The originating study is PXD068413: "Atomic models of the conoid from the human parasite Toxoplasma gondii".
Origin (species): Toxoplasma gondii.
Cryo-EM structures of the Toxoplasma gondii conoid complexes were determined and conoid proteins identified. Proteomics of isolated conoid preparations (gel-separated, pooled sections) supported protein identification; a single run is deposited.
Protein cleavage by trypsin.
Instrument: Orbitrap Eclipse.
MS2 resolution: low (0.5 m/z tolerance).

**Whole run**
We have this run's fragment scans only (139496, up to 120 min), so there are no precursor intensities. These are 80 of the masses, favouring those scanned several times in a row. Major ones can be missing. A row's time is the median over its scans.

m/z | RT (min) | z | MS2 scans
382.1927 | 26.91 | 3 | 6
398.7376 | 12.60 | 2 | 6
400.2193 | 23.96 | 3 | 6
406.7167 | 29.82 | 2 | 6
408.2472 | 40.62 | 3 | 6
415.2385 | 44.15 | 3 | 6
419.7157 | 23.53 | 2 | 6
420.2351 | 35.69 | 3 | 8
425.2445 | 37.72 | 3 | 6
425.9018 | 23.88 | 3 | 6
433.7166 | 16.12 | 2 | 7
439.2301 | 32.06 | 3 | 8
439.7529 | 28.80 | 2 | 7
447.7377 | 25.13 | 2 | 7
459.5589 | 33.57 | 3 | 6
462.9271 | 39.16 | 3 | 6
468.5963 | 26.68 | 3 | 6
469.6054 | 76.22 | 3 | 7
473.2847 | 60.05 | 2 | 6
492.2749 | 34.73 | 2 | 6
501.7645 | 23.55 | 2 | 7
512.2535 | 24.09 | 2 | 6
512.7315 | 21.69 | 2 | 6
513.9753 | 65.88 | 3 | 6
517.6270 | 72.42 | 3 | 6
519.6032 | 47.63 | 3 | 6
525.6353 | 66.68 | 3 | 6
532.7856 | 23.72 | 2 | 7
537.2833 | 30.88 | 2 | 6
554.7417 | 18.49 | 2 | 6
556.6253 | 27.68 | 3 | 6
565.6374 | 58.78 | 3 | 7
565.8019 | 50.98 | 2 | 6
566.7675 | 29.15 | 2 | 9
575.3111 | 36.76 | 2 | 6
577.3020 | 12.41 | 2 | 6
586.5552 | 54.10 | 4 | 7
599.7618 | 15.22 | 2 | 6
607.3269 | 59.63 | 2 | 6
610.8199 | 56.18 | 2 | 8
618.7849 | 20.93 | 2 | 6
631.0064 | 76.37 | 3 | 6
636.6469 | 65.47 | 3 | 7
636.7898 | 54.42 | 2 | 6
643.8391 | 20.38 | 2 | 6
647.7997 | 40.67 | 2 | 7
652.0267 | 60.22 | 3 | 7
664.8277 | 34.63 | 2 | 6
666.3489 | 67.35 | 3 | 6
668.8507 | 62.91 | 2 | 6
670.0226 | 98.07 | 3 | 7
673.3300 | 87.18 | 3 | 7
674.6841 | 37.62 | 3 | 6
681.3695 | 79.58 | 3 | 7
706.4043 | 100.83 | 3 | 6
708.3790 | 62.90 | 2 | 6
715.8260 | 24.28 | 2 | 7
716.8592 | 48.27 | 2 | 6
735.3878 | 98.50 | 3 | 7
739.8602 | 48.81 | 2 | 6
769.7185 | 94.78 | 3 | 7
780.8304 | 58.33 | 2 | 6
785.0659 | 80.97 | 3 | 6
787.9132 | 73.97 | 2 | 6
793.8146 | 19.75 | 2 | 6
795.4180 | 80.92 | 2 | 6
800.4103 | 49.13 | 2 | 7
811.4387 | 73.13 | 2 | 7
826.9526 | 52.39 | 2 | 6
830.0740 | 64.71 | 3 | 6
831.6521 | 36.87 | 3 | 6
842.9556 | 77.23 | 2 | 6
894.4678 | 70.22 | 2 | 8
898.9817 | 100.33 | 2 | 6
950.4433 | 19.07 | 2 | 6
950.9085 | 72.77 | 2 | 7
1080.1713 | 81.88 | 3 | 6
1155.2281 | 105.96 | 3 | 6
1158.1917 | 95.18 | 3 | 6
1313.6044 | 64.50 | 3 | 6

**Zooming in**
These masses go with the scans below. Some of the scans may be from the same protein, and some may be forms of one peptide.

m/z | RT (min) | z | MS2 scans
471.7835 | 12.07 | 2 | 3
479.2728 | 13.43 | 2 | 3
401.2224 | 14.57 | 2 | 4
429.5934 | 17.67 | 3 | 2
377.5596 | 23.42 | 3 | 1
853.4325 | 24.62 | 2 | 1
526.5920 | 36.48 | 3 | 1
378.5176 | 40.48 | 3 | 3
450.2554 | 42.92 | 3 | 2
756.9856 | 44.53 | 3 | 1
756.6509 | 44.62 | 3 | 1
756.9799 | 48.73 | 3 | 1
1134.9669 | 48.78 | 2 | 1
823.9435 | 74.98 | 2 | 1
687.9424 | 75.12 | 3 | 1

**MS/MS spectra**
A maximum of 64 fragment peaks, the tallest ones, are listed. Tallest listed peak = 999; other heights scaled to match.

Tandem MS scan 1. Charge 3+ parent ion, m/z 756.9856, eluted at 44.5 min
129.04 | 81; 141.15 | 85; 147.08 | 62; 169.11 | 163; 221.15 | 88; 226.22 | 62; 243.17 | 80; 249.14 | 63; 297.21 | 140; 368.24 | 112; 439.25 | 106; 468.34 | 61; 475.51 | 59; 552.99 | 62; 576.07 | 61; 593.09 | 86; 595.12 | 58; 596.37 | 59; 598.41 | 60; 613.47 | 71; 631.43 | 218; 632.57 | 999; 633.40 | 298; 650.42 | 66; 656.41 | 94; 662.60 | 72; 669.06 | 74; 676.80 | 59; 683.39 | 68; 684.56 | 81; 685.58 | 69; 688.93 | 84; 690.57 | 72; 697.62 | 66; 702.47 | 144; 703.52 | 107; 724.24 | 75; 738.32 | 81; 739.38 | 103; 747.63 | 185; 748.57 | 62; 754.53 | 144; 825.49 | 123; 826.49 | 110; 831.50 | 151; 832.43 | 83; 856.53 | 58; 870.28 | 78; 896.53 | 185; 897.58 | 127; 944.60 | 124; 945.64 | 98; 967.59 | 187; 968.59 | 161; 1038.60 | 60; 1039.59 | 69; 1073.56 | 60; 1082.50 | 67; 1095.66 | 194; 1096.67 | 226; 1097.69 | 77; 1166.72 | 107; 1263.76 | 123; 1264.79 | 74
Matched peaks: y1 at 147.08 | b11 2+ at 598.41 | y6-H2O at 613.47 | y6 at 631.43 | y7 at 702.47 | y8 at 831.50 | y8 isotope at 832.43 | y9 at 944.60 | y10 at 1073.56 | b10 at 1082.50
Best candidate: SC[+57.0215]C[+57.0215]GESADTNLEIEAPENGSK with an M+1 precursor - 0.90
Source protein: IMC sub-compartment protein ISP2 (ISP2, A0A125YYN0)

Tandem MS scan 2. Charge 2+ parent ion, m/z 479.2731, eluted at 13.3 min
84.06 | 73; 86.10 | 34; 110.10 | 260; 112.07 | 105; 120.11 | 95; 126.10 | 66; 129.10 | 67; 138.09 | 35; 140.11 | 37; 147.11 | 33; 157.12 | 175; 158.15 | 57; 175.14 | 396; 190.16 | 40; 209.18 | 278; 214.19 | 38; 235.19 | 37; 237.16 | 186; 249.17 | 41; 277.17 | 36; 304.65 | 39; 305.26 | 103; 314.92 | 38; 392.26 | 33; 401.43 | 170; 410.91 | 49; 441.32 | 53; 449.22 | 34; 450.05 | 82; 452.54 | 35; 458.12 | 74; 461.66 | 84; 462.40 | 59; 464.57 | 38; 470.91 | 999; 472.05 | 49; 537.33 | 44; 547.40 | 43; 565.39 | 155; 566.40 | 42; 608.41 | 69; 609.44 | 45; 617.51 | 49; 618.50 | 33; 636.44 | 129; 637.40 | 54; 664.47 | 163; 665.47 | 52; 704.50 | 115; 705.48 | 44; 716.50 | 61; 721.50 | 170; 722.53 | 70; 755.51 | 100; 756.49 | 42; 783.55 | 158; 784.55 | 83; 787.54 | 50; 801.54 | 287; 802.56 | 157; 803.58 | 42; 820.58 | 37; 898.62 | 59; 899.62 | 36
Matched peaks: immonium H at 110.10 | immonium F at 120.11 | a1 at 129.10 | y1-H2O at 157.12 | y1 at 175.14 | b2-NH3 at 277.17 | y2-NH3 at 305.26 | y7 2+ at 401.43 | b4-H2O at 462.40 | b5 at 537.33 | y5-H2O at 547.40 | y5 at 565.39 | y5 isotope at 566.40 | a6 at 608.41 | b6 at 636.44 | b6 isotope at 637.40 | y6 at 664.47 | y6 isotope at 665.47 | a7 at 755.51 | b7 at 783.55 | b7 isotope at 784.55 | y7 at 801.54 | y7 isotope at 802.56
Best candidate: RHVSGVFR - 0.99
Source protein: Rhoptry protein ROP1 (TGRH88_049170, A0A7J6JXY5)

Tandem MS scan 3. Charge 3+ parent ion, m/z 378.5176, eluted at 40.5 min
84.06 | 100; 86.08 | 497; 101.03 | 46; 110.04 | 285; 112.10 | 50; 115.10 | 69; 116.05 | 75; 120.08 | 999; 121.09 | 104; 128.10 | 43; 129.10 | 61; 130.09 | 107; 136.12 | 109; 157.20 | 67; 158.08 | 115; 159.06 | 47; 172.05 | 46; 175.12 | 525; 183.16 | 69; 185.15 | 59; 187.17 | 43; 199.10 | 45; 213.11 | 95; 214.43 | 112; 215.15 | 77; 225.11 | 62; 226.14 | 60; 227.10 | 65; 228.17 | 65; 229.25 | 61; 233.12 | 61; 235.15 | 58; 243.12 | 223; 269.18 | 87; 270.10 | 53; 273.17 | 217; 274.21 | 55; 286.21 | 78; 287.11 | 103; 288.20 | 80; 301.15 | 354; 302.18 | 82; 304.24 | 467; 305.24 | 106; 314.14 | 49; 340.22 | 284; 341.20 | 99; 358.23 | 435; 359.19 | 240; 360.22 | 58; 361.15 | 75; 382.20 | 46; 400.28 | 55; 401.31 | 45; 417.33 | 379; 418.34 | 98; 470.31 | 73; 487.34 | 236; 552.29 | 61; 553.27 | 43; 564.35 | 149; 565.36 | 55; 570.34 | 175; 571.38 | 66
Matched peaks: immonium L/I at 86.08 | immonium H at 110.04 | immonium F at 120.08 | immonium Y at 136.12 | y1-H2O at 157.20 | y1 at 175.12 | b4 2+ at 228.17 | a2 at 273.17 | b2 at 301.15 | y2 at 304.24 | y5 2+ or b3-H2O at 340.22 | b3 at 358.23 | y3-NH3 at 400.28 | y3 at 417.33 | y3 isotope at 418.34 | b5-H2O at 552.29 | y4 at 564.35 | y4 isotope at 565.36 | b5 at 570.34 | b5 isotope at 571.38
Best candidate: HYGPDFLER - 0.99
Source protein: IMC sub-compartment protein ISP2 (ISP2, A0A125YYN0)

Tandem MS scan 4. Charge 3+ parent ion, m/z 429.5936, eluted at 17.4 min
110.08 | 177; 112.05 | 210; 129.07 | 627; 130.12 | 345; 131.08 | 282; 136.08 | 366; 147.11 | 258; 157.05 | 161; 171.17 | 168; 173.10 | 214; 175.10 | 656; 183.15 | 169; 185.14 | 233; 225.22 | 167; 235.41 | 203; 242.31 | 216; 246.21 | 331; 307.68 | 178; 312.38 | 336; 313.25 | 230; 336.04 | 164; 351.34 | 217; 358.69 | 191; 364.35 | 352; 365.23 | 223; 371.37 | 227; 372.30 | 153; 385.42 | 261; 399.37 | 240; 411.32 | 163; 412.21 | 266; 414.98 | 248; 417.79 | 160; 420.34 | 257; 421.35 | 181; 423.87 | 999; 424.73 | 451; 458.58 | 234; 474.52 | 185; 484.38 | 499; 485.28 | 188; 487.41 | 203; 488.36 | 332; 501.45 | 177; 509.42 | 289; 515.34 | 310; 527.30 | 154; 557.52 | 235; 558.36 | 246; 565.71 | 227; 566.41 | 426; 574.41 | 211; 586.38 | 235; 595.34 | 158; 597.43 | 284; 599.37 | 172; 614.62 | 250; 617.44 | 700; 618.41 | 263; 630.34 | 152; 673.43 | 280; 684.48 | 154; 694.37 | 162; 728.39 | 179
Matched peaks: a1 at 129.07 | b2 2+ at 136.08 | y1 at 175.10 | y6 2+ at 351.34 | b3 at 371.37 | precursor-H2O 3+ at 423.87 | y4 at 501.45 | y10 2+ at 509.42 | b5 at 515.34 | b6 at 586.38 | y5-NH3 at 597.43 | y5 at 614.62 | b7 at 673.43
Best candidate: RLTSGASLGLRR - 0.99
Source protein: Rhoptry protein ROP1 (TGRH88_049170, A0A7J6JXY5)

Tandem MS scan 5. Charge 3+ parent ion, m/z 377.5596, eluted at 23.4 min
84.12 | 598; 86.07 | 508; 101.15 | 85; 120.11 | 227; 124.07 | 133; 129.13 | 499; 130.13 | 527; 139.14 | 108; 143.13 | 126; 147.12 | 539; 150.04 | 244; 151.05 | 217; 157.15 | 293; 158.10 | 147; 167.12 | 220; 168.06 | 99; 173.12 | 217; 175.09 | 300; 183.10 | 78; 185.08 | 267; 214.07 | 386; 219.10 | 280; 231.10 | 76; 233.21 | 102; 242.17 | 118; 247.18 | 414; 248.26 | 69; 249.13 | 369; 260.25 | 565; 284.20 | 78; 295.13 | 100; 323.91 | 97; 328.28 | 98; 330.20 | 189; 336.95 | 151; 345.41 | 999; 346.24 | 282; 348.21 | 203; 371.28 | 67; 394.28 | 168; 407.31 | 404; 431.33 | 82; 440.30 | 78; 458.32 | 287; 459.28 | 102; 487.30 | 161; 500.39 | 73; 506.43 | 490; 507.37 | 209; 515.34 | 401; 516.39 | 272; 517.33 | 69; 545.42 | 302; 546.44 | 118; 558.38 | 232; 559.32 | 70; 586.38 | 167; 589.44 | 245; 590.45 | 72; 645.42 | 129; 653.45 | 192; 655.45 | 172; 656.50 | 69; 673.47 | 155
Compared with scan 4, this peptide measures about 156.10 Da lighter. Recurring here: scan 4's b3, b5, b6 and y1. Moved by the same mass, divided by the ion's charge: that scan's y4 to 345.41 (y3 here), y10 2+ to 431.33 (y9 2+ here).
Matched peaks: immonium L/I at 86.07 | a1 at 129.13 | y1-H2O at 157.15 | y3 2+ at 173.12 | y1 at 175.09 | a2 at 242.17 | y3 at 345.41 | b3 at 371.28 | y9 2+ at 431.33 | y4 or b4 at 458.32 | b5 at 515.34 | y5 at 545.42 | y5 isotope at 546.44 | b6 at 586.38 | y7 or b7 at 673.47
Best candidate: RLTSGASLGLR - 0.99
Source protein: Rhoptry protein ROP1 (TGRH88_049170, A0A7J6JXY5)

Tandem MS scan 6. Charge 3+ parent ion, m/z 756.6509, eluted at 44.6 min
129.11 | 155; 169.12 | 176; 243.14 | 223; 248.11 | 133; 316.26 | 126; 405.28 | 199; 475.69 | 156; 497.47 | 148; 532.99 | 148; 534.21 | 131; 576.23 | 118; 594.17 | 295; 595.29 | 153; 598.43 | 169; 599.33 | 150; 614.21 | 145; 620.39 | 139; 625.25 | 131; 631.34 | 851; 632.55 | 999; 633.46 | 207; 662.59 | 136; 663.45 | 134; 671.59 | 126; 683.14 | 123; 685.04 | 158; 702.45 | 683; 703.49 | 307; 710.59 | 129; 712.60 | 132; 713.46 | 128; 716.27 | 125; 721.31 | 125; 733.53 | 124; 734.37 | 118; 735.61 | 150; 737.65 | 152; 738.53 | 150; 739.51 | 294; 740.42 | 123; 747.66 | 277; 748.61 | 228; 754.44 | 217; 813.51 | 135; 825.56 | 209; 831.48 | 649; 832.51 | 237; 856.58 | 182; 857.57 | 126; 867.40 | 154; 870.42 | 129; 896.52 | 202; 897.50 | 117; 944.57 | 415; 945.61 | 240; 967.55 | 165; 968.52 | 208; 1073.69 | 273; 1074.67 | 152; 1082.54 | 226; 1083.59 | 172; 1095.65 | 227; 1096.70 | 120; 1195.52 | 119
Matched peaks: y1-H2O at 129.11 | b2 at 248.11 | y6 2+ at 316.26 | y4 at 405.28 | b10-H2O 2+ at 532.99 | b5-H2O at 576.23 | b5 or y11 2+ at 594.17 | b11 2+ at 598.43 | y6 at 631.34 | y7 at 702.45 | y7 isotope at 703.49 | b13-H2O 2+ at 710.59 | y8-H2O at 813.51 | y8 at 831.48 | y8 isotope at 832.51 | b8 at 867.40 | y9 at 944.57 | y9 isotope at 945.61 | b9 at 968.52 | y10 at 1073.69 | y10 isotope at 1074.67 | b10 at 1082.54 | b10 isotope at 1083.59 | b11 at 1195.52
Best candidate: SC[+57.0215]C[+57.0215]GESADTNLEIEAPENGSK - 0.99
Source protein: IMC sub-compartment protein ISP2 (ISP2, A0A125YYN0)

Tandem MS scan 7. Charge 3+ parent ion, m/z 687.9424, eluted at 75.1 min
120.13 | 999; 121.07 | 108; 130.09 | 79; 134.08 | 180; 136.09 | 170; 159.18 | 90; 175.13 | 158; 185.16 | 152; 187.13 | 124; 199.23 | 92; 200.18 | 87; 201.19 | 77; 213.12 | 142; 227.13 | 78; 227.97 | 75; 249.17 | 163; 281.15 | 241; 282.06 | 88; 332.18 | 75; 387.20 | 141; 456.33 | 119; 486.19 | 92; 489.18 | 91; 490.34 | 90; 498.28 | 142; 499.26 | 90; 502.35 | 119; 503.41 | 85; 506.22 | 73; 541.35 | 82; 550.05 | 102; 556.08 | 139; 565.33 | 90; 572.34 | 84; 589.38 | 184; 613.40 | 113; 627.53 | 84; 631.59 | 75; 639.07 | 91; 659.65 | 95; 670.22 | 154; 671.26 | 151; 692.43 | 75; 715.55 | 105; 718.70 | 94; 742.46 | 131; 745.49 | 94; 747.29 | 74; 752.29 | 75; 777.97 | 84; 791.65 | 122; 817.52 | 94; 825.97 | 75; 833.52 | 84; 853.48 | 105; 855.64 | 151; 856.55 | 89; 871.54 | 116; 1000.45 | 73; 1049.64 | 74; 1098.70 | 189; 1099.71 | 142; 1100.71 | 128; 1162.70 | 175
Matched peaks: immonium F at 120.13 | y1 at 134.08 | y2 at 281.15 | b3 at 387.20 | b5 at 613.40 | b6 at 742.46 | b13 2+ at 791.65 | b14-H2O 2+ at 825.97 | b7-H2O at 853.48 | b7 at 871.54 | b8 at 1000.45
Best candidate: KEEPEEEEDDM[+15.9949]GFSLFD - 0.99
Source protein: Ribosomal protein RPP1 (RPP1, A0A125YWZ2)

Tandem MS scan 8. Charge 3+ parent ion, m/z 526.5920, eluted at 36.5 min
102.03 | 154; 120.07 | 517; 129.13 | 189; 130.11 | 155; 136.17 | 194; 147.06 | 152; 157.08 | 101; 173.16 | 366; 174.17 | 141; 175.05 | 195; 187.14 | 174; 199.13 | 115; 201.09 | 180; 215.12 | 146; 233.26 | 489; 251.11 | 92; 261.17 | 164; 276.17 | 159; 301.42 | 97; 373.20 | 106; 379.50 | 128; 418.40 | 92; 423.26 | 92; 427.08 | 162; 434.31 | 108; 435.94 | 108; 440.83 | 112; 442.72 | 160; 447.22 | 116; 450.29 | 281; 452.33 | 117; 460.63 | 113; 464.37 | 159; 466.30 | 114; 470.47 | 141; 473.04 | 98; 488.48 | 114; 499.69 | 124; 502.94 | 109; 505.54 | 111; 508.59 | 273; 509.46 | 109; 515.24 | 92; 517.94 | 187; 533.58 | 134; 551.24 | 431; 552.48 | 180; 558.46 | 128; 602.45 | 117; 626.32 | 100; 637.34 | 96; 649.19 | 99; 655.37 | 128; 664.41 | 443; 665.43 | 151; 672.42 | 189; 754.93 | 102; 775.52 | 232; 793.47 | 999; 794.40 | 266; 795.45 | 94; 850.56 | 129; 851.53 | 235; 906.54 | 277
Matched peaks: y3-NH3 at 447.22 | y3 at 464.37 | b10-H2O 2+ at 505.54 | y4 at 551.24 | y5 at 664.41 | y5 isotope at 665.43 | b7 at 672.42 | y6 at 793.47 | y6 isotope at 794.40 | y7 at 906.54
Best candidate: LTQGNSAIELSC[+57.0215]ER - 0.99
Source protein: IMC sub-compartment protein ISP2 (ISP2, A0A125YYN0)

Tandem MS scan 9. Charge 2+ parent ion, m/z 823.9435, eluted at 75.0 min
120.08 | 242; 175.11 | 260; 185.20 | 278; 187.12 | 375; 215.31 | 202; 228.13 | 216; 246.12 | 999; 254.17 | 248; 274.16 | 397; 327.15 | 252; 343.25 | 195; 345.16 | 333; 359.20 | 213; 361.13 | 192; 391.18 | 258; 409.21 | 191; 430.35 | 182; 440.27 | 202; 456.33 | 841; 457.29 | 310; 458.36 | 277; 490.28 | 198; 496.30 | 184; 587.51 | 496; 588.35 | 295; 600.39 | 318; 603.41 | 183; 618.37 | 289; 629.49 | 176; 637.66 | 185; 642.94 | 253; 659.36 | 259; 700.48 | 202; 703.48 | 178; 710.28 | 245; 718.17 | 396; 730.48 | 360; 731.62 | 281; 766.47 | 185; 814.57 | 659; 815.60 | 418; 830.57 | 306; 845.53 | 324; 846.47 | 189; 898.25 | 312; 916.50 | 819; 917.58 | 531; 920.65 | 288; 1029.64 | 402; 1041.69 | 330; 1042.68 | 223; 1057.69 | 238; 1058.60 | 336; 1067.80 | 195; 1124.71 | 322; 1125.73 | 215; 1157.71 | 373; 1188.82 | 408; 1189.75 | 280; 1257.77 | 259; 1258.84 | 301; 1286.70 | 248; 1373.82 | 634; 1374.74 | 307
Matched peaks: no assignments
Best candidate: unassigned

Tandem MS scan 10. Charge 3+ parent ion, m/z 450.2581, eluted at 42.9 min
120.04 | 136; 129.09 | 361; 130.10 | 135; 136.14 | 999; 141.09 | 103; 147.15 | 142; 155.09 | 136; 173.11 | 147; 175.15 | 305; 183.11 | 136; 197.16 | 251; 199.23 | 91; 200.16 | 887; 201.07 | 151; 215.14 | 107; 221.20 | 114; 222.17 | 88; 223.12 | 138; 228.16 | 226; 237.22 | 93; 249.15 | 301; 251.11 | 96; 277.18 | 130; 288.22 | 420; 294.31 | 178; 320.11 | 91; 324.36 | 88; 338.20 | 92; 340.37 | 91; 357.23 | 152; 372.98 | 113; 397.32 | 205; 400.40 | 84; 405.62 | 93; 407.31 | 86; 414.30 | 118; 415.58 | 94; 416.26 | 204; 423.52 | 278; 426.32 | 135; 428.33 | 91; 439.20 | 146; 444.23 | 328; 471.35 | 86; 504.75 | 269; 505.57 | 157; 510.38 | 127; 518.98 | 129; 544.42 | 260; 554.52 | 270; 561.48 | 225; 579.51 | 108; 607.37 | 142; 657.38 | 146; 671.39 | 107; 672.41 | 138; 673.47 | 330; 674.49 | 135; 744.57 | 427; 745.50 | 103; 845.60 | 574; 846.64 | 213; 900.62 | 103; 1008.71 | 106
Matched peaks: immonium Y at 136.14 | y1 at 175.15 | a2 at 200.16 | b2 at 228.16 | y6 3+ at 249.15 | b5-H2O 2+ at 294.31 | y6 2+ at 372.98 | y3 at 416.26 | y7 2+ at 423.52 | precursor-H2O 3+ at 444.23 | y8 2+ at 504.75 | y4 at 544.42 | y9 2+ at 561.48 | y5 at 673.47 | y5 isotope at 674.49 | y6 at 744.57 | y6 isotope at 745.50 | y7 at 845.60 | y7 isotope at 846.64 | y8 at 1008.71
Best candidate: NILYTAEQLKR - 0.98
Source protein: IMC sub-compartment protein ISP2 (ISP2, A0A125YYN0)

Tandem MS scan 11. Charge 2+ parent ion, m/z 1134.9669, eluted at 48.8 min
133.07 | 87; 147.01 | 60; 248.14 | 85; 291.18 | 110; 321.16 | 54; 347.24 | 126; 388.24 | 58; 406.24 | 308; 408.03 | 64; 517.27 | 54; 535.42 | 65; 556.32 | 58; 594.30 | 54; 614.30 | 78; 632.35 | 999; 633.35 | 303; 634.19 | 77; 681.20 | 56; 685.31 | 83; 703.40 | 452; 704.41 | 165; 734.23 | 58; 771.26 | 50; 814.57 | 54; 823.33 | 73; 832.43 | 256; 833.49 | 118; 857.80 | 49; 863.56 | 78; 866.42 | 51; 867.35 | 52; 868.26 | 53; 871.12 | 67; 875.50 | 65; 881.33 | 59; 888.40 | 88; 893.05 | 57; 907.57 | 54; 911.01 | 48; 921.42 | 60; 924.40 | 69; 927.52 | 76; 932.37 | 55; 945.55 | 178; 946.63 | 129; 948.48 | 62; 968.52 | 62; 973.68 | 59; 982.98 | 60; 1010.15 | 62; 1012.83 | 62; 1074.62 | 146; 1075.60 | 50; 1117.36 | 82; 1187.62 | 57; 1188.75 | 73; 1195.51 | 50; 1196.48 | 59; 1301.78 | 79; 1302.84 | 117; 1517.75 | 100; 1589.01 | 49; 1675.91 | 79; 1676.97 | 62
Relative to scan 6, the neutral mass is about 0.99 Da heavier. Shared peaks include scan 6's b2, b8, b9 and b11.
Matched peaks: b2 at 248.14 | y3 at 291.18 | y4-H2O at 388.24 | y4 at 406.24 | b3 at 408.03 | y5-H2O at 517.27 | y5 at 535.42 | b5 at 594.30 | y6-H2O at 614.30 | y6 at 632.35 | y6 isotope at 633.35 | b6 at 681.20 | y7-H2O at 685.31 | y7 at 703.40 | y7 isotope at 704.41 | b7-H2O at 734.23 | y8-H2O at 814.57 | y8 at 832.43 | y8 isotope at 833.49 | b8 at 867.35 | y9-H2O at 927.52 | y9 at 945.55 | y9 isotope at 946.63 | b9 at 968.52 | y10 at 1074.62 | y10 isotope at 1075.60 | y11 at 1187.62 | b11 at 1195.51 | y12 at 1301.78 | y14 at 1517.75 | y16 at 1675.91 | y16 isotope at 1676.97
Best candidate: SC[+57.0215]C[+57.0215]GESADTNLEIEAPEN[+0.9840]GSK - 0.98
Source protein: IMC sub-compartment protein ISP2 (ISP2, A0A125YYN0)

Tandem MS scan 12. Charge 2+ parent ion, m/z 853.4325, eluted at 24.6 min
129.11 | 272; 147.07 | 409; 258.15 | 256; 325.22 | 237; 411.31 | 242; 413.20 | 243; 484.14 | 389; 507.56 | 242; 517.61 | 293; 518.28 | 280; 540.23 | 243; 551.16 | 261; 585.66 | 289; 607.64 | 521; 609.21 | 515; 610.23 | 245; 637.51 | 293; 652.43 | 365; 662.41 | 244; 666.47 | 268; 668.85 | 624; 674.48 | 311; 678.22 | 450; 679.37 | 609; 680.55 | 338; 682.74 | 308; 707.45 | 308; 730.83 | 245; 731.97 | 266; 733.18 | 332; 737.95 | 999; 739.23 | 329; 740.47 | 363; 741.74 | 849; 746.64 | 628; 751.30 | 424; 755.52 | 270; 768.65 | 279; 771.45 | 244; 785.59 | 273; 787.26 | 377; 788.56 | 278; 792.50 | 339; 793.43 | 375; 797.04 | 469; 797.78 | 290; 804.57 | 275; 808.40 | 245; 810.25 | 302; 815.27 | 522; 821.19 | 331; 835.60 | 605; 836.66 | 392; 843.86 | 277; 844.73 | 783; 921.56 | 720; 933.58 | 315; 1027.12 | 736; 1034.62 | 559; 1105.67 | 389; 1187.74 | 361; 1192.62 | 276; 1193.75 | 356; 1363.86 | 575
Relative to scan 8, this peptide measures about 128.10 Da heavier. Moved by the same mass: scan 8's y4 to 679.37 (y5 here), y5 to 792.50 (y6 here), y6 to 921.56 (y7 here), y7 to 1034.62 (y8 here).
Matched peaks: y1-H2O at 129.11 | y1 at 147.07 | b3-H2O at 325.22 | y5-NH3 at 662.41 | y5 at 679.37 | y5 isotope at 680.55 | y12 2+ at 682.74 | y13 2+ at 746.64 | b8 at 785.59 | y6 at 792.50 | y14 2+ at 797.04 | precursor-H2O 2+ at 844.73 | y7 at 921.56 | y8 at 1034.62 | y9 at 1105.67 | y10 at 1192.62 | y12 at 1363.86
Best candidate: LTQGNSAIELSC[+57.0215]ERK - 0.99
Source protein: IMC sub-compartment protein ISP2 (ISP2, A0A125YYN0)

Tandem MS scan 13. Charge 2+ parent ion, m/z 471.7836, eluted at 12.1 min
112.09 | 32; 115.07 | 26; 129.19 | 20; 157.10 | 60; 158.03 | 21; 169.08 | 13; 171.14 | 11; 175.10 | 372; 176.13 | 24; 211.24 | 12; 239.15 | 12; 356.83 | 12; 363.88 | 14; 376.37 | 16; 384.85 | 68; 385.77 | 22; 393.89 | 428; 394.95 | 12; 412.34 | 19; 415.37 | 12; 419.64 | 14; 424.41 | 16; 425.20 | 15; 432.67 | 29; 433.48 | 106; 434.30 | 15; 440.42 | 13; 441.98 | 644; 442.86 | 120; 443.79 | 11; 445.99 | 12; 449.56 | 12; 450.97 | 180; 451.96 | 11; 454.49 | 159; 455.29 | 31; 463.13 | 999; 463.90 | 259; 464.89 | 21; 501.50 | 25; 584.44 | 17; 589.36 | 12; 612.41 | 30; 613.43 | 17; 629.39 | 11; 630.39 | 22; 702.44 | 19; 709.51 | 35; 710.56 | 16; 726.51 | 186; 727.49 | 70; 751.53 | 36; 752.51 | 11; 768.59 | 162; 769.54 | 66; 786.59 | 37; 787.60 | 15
Matched peaks: y1-H2O at 157.10 | y1 at 175.10 | y7 2+ at 393.89 | precursor-H2O 2+ at 463.13 | y4 at 501.50 | y5 at 630.39 | b7-NH3 at 751.53 | b7-NH3 isotope at 752.51 | b7 at 768.59 | y7 at 786.59 | y7 isotope at 787.60
Best candidate: RVGEGLRR - 0.95
Source protein: Rhoptry protein ROP1 (TGRH88_049170, A0A7J6JXY5)

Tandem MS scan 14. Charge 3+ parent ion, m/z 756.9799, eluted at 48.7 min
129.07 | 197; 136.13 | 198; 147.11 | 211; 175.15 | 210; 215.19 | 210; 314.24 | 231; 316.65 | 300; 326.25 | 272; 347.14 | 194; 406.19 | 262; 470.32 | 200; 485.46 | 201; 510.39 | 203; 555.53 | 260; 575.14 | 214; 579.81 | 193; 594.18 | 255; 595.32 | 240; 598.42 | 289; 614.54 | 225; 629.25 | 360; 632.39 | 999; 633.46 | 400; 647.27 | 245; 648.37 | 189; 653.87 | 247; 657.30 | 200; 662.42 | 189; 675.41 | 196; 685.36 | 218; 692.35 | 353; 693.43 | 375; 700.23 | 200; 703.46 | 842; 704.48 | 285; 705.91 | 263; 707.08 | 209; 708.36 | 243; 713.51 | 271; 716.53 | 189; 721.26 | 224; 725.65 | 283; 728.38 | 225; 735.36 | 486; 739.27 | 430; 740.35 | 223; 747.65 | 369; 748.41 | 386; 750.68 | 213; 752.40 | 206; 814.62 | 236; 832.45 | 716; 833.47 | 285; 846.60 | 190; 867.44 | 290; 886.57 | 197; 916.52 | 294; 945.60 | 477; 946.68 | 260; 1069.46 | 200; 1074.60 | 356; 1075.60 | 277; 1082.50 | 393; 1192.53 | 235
Same neutral mass as scan 11, at another charge and at about the same time. Recurring here: that scan's b5, b8, y4, y6, y7, y8, y9 and y10.
Matched peaks: y1 at 147.11 | y4 at 406.19 | b5 at 594.18 | b11 2+ at 598.42 | y6 at 632.39 | y6 isotope at 633.46 | b12-H2O 2+ at 653.87 | y7 at 703.46 | y7 isotope at 704.48 | b7 at 752.40 | y8 at 832.45 | y8 isotope at 833.47 | b8 at 867.44 | y9 at 945.60 | y9 isotope at 946.68 | y10 at 1074.60 | y10 isotope at 1075.60 | b10 at 1082.50
Best candidate: SC[+57.0215]C[+57.0215]GESADTNLEIEAPEN[+0.9840]GSK - 0.95
Source protein: IMC sub-compartment protein ISP2 (ISP2, A0A125YYN0)

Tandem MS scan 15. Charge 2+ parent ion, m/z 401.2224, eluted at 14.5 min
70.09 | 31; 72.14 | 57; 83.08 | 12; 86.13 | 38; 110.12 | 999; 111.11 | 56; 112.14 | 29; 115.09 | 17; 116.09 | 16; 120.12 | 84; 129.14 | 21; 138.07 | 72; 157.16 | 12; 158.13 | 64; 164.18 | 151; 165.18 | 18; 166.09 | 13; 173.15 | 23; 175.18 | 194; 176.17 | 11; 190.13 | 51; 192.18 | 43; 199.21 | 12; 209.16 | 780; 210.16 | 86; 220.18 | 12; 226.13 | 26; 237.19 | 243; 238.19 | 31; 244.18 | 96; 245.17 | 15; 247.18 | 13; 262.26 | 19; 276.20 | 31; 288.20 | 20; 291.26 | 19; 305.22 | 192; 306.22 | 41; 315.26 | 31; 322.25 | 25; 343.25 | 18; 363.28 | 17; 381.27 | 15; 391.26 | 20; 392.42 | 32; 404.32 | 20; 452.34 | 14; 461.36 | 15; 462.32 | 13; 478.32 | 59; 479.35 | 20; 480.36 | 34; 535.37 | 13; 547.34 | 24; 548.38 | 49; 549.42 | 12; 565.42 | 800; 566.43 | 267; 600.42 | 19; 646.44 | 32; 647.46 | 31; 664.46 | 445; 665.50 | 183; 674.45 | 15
Relative to scan 2, this peptide measures about 156.10 Da lighter. The peaks in common include that scan's y1, y5 and y6. Shifted by that mass: that scan's b6 to 480.36 (b5 here).
Matched peaks: immonium V at 72.14 | immonium F at 120.12 | y1-NH3 at 158.13 | y1 at 175.18 | a2 at 209.16 | b2 at 237.19 | y2-NH3 at 305.22 | y2 at 322.25 | precursor-H2O 2+ at 392.42 | y4 at 478.32 | y4 isotope at 479.35 | b5 at 480.36 | y5-H2O at 547.34 | y5-NH3 at 548.38 | y5-NH3 isotope at 549.42 | y5 at 565.42 | y5 isotope at 566.43 | y6-H2O at 646.44 | y6 at 664.46 | y6 isotope at 665.50
Best candidate: HVSGVFR - 0.99
Source protein: Rhoptry protein ROP1 (TGRH88_049170, A0A7J6JXY5)

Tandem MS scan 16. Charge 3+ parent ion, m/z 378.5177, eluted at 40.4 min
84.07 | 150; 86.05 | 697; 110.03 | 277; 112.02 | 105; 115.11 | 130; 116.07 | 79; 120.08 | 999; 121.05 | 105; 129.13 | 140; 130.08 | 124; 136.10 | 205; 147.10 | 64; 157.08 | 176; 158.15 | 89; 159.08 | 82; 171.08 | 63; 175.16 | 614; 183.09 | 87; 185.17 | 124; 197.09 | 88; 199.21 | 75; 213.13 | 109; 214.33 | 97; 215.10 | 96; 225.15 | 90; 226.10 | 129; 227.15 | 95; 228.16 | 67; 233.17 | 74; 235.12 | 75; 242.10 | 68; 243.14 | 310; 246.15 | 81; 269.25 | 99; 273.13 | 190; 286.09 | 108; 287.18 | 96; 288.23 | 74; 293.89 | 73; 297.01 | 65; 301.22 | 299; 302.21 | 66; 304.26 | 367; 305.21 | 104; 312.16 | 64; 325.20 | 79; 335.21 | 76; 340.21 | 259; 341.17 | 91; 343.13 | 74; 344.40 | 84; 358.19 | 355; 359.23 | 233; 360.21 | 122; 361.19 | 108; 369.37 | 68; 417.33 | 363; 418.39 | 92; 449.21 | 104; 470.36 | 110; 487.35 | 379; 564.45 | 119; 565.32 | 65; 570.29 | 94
The same precursor as scan 3 and at about the same time. Shared peaks include that scan's b2, b3, b5, y1, y2, y3 and y4.
Matched peaks: immonium L/I at 86.05 | immonium F at 120.08 | immonium Y at 136.10 | y1 at 175.16 | b2 at 301.22 | y2 at 304.26 | y5 2+ or b3-H2O at 340.21 | b3 at 358.19 | y3 at 417.33 | y3 isotope at 418.39 | y4 at 564.45 | b5 at 570.29
Best candidate: HYGPDFLER - 0.99
Source protein: IMC sub-compartment protein ISP2 (ISP2, A0A125YYN0)

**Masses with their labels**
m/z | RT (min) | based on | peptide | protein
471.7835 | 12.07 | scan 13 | RVGEGLRR | Rhoptry protein ROP1 (A0A7J6JXY5)
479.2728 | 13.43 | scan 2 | RHVSGVFR | Rhoptry protein ROP1 (A0A7J6JXY5)
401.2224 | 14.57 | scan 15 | HVSGVFR | Rhoptry protein ROP1 (A0A7J6JXY5)
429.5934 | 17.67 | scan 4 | RLTSGASLGLRR | Rhoptry protein ROP1 (A0A7J6JXY5)
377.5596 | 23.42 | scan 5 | RLTSGASLGLR | Rhoptry protein ROP1 (A0A7J6JXY5)
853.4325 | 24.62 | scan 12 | LTQGNSAIELSC[+57.0215]ERK | ISP2
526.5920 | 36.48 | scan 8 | LTQGNSAIELSC[+57.0215]ER | ISP2
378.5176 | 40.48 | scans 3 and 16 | HYGPDFLER | ISP2
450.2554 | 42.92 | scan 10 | NILYTAEQLKR | ISP2
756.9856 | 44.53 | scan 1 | SC[+57.0215]C[+57.0215]GESADTNLEIEAPENGSK with an M+1 precursor | ISP2
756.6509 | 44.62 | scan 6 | SC[+57.0215]C[+57.0215]GESADTNLEIEAPENGSK | ISP2
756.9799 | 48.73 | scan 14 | SC[+57.0215]C[+57.0215]GESADTNLEIEAPEN[+0.9840]GSK | ISP2
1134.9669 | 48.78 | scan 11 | SC[+57.0215]C[+57.0215]GESADTNLEIEAPEN[+0.9840]GSK | ISP2
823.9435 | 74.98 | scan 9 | unknown | -
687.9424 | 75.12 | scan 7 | KEEPEEEEDDM[+15.9949]GFSLFD | RPP1

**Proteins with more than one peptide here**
- Scans 1, 3, 6, 8, 10, 11, 12, 14 and 16: 5 peptides of IMC sub-compartment protein ISP2 (ISP2, A0A125YYN0). These scans cover residues 7-27, 38-46, 69-83 and 94-104 of its 160 residues.
- Scans 2, 4, 5, 13 and 15: 5 peptides of Rhoptry protein ROP1 (TGRH88_049170, A0A7J6JXY5). These scans cover residues 298-305 and 335-353 of its 424 residues.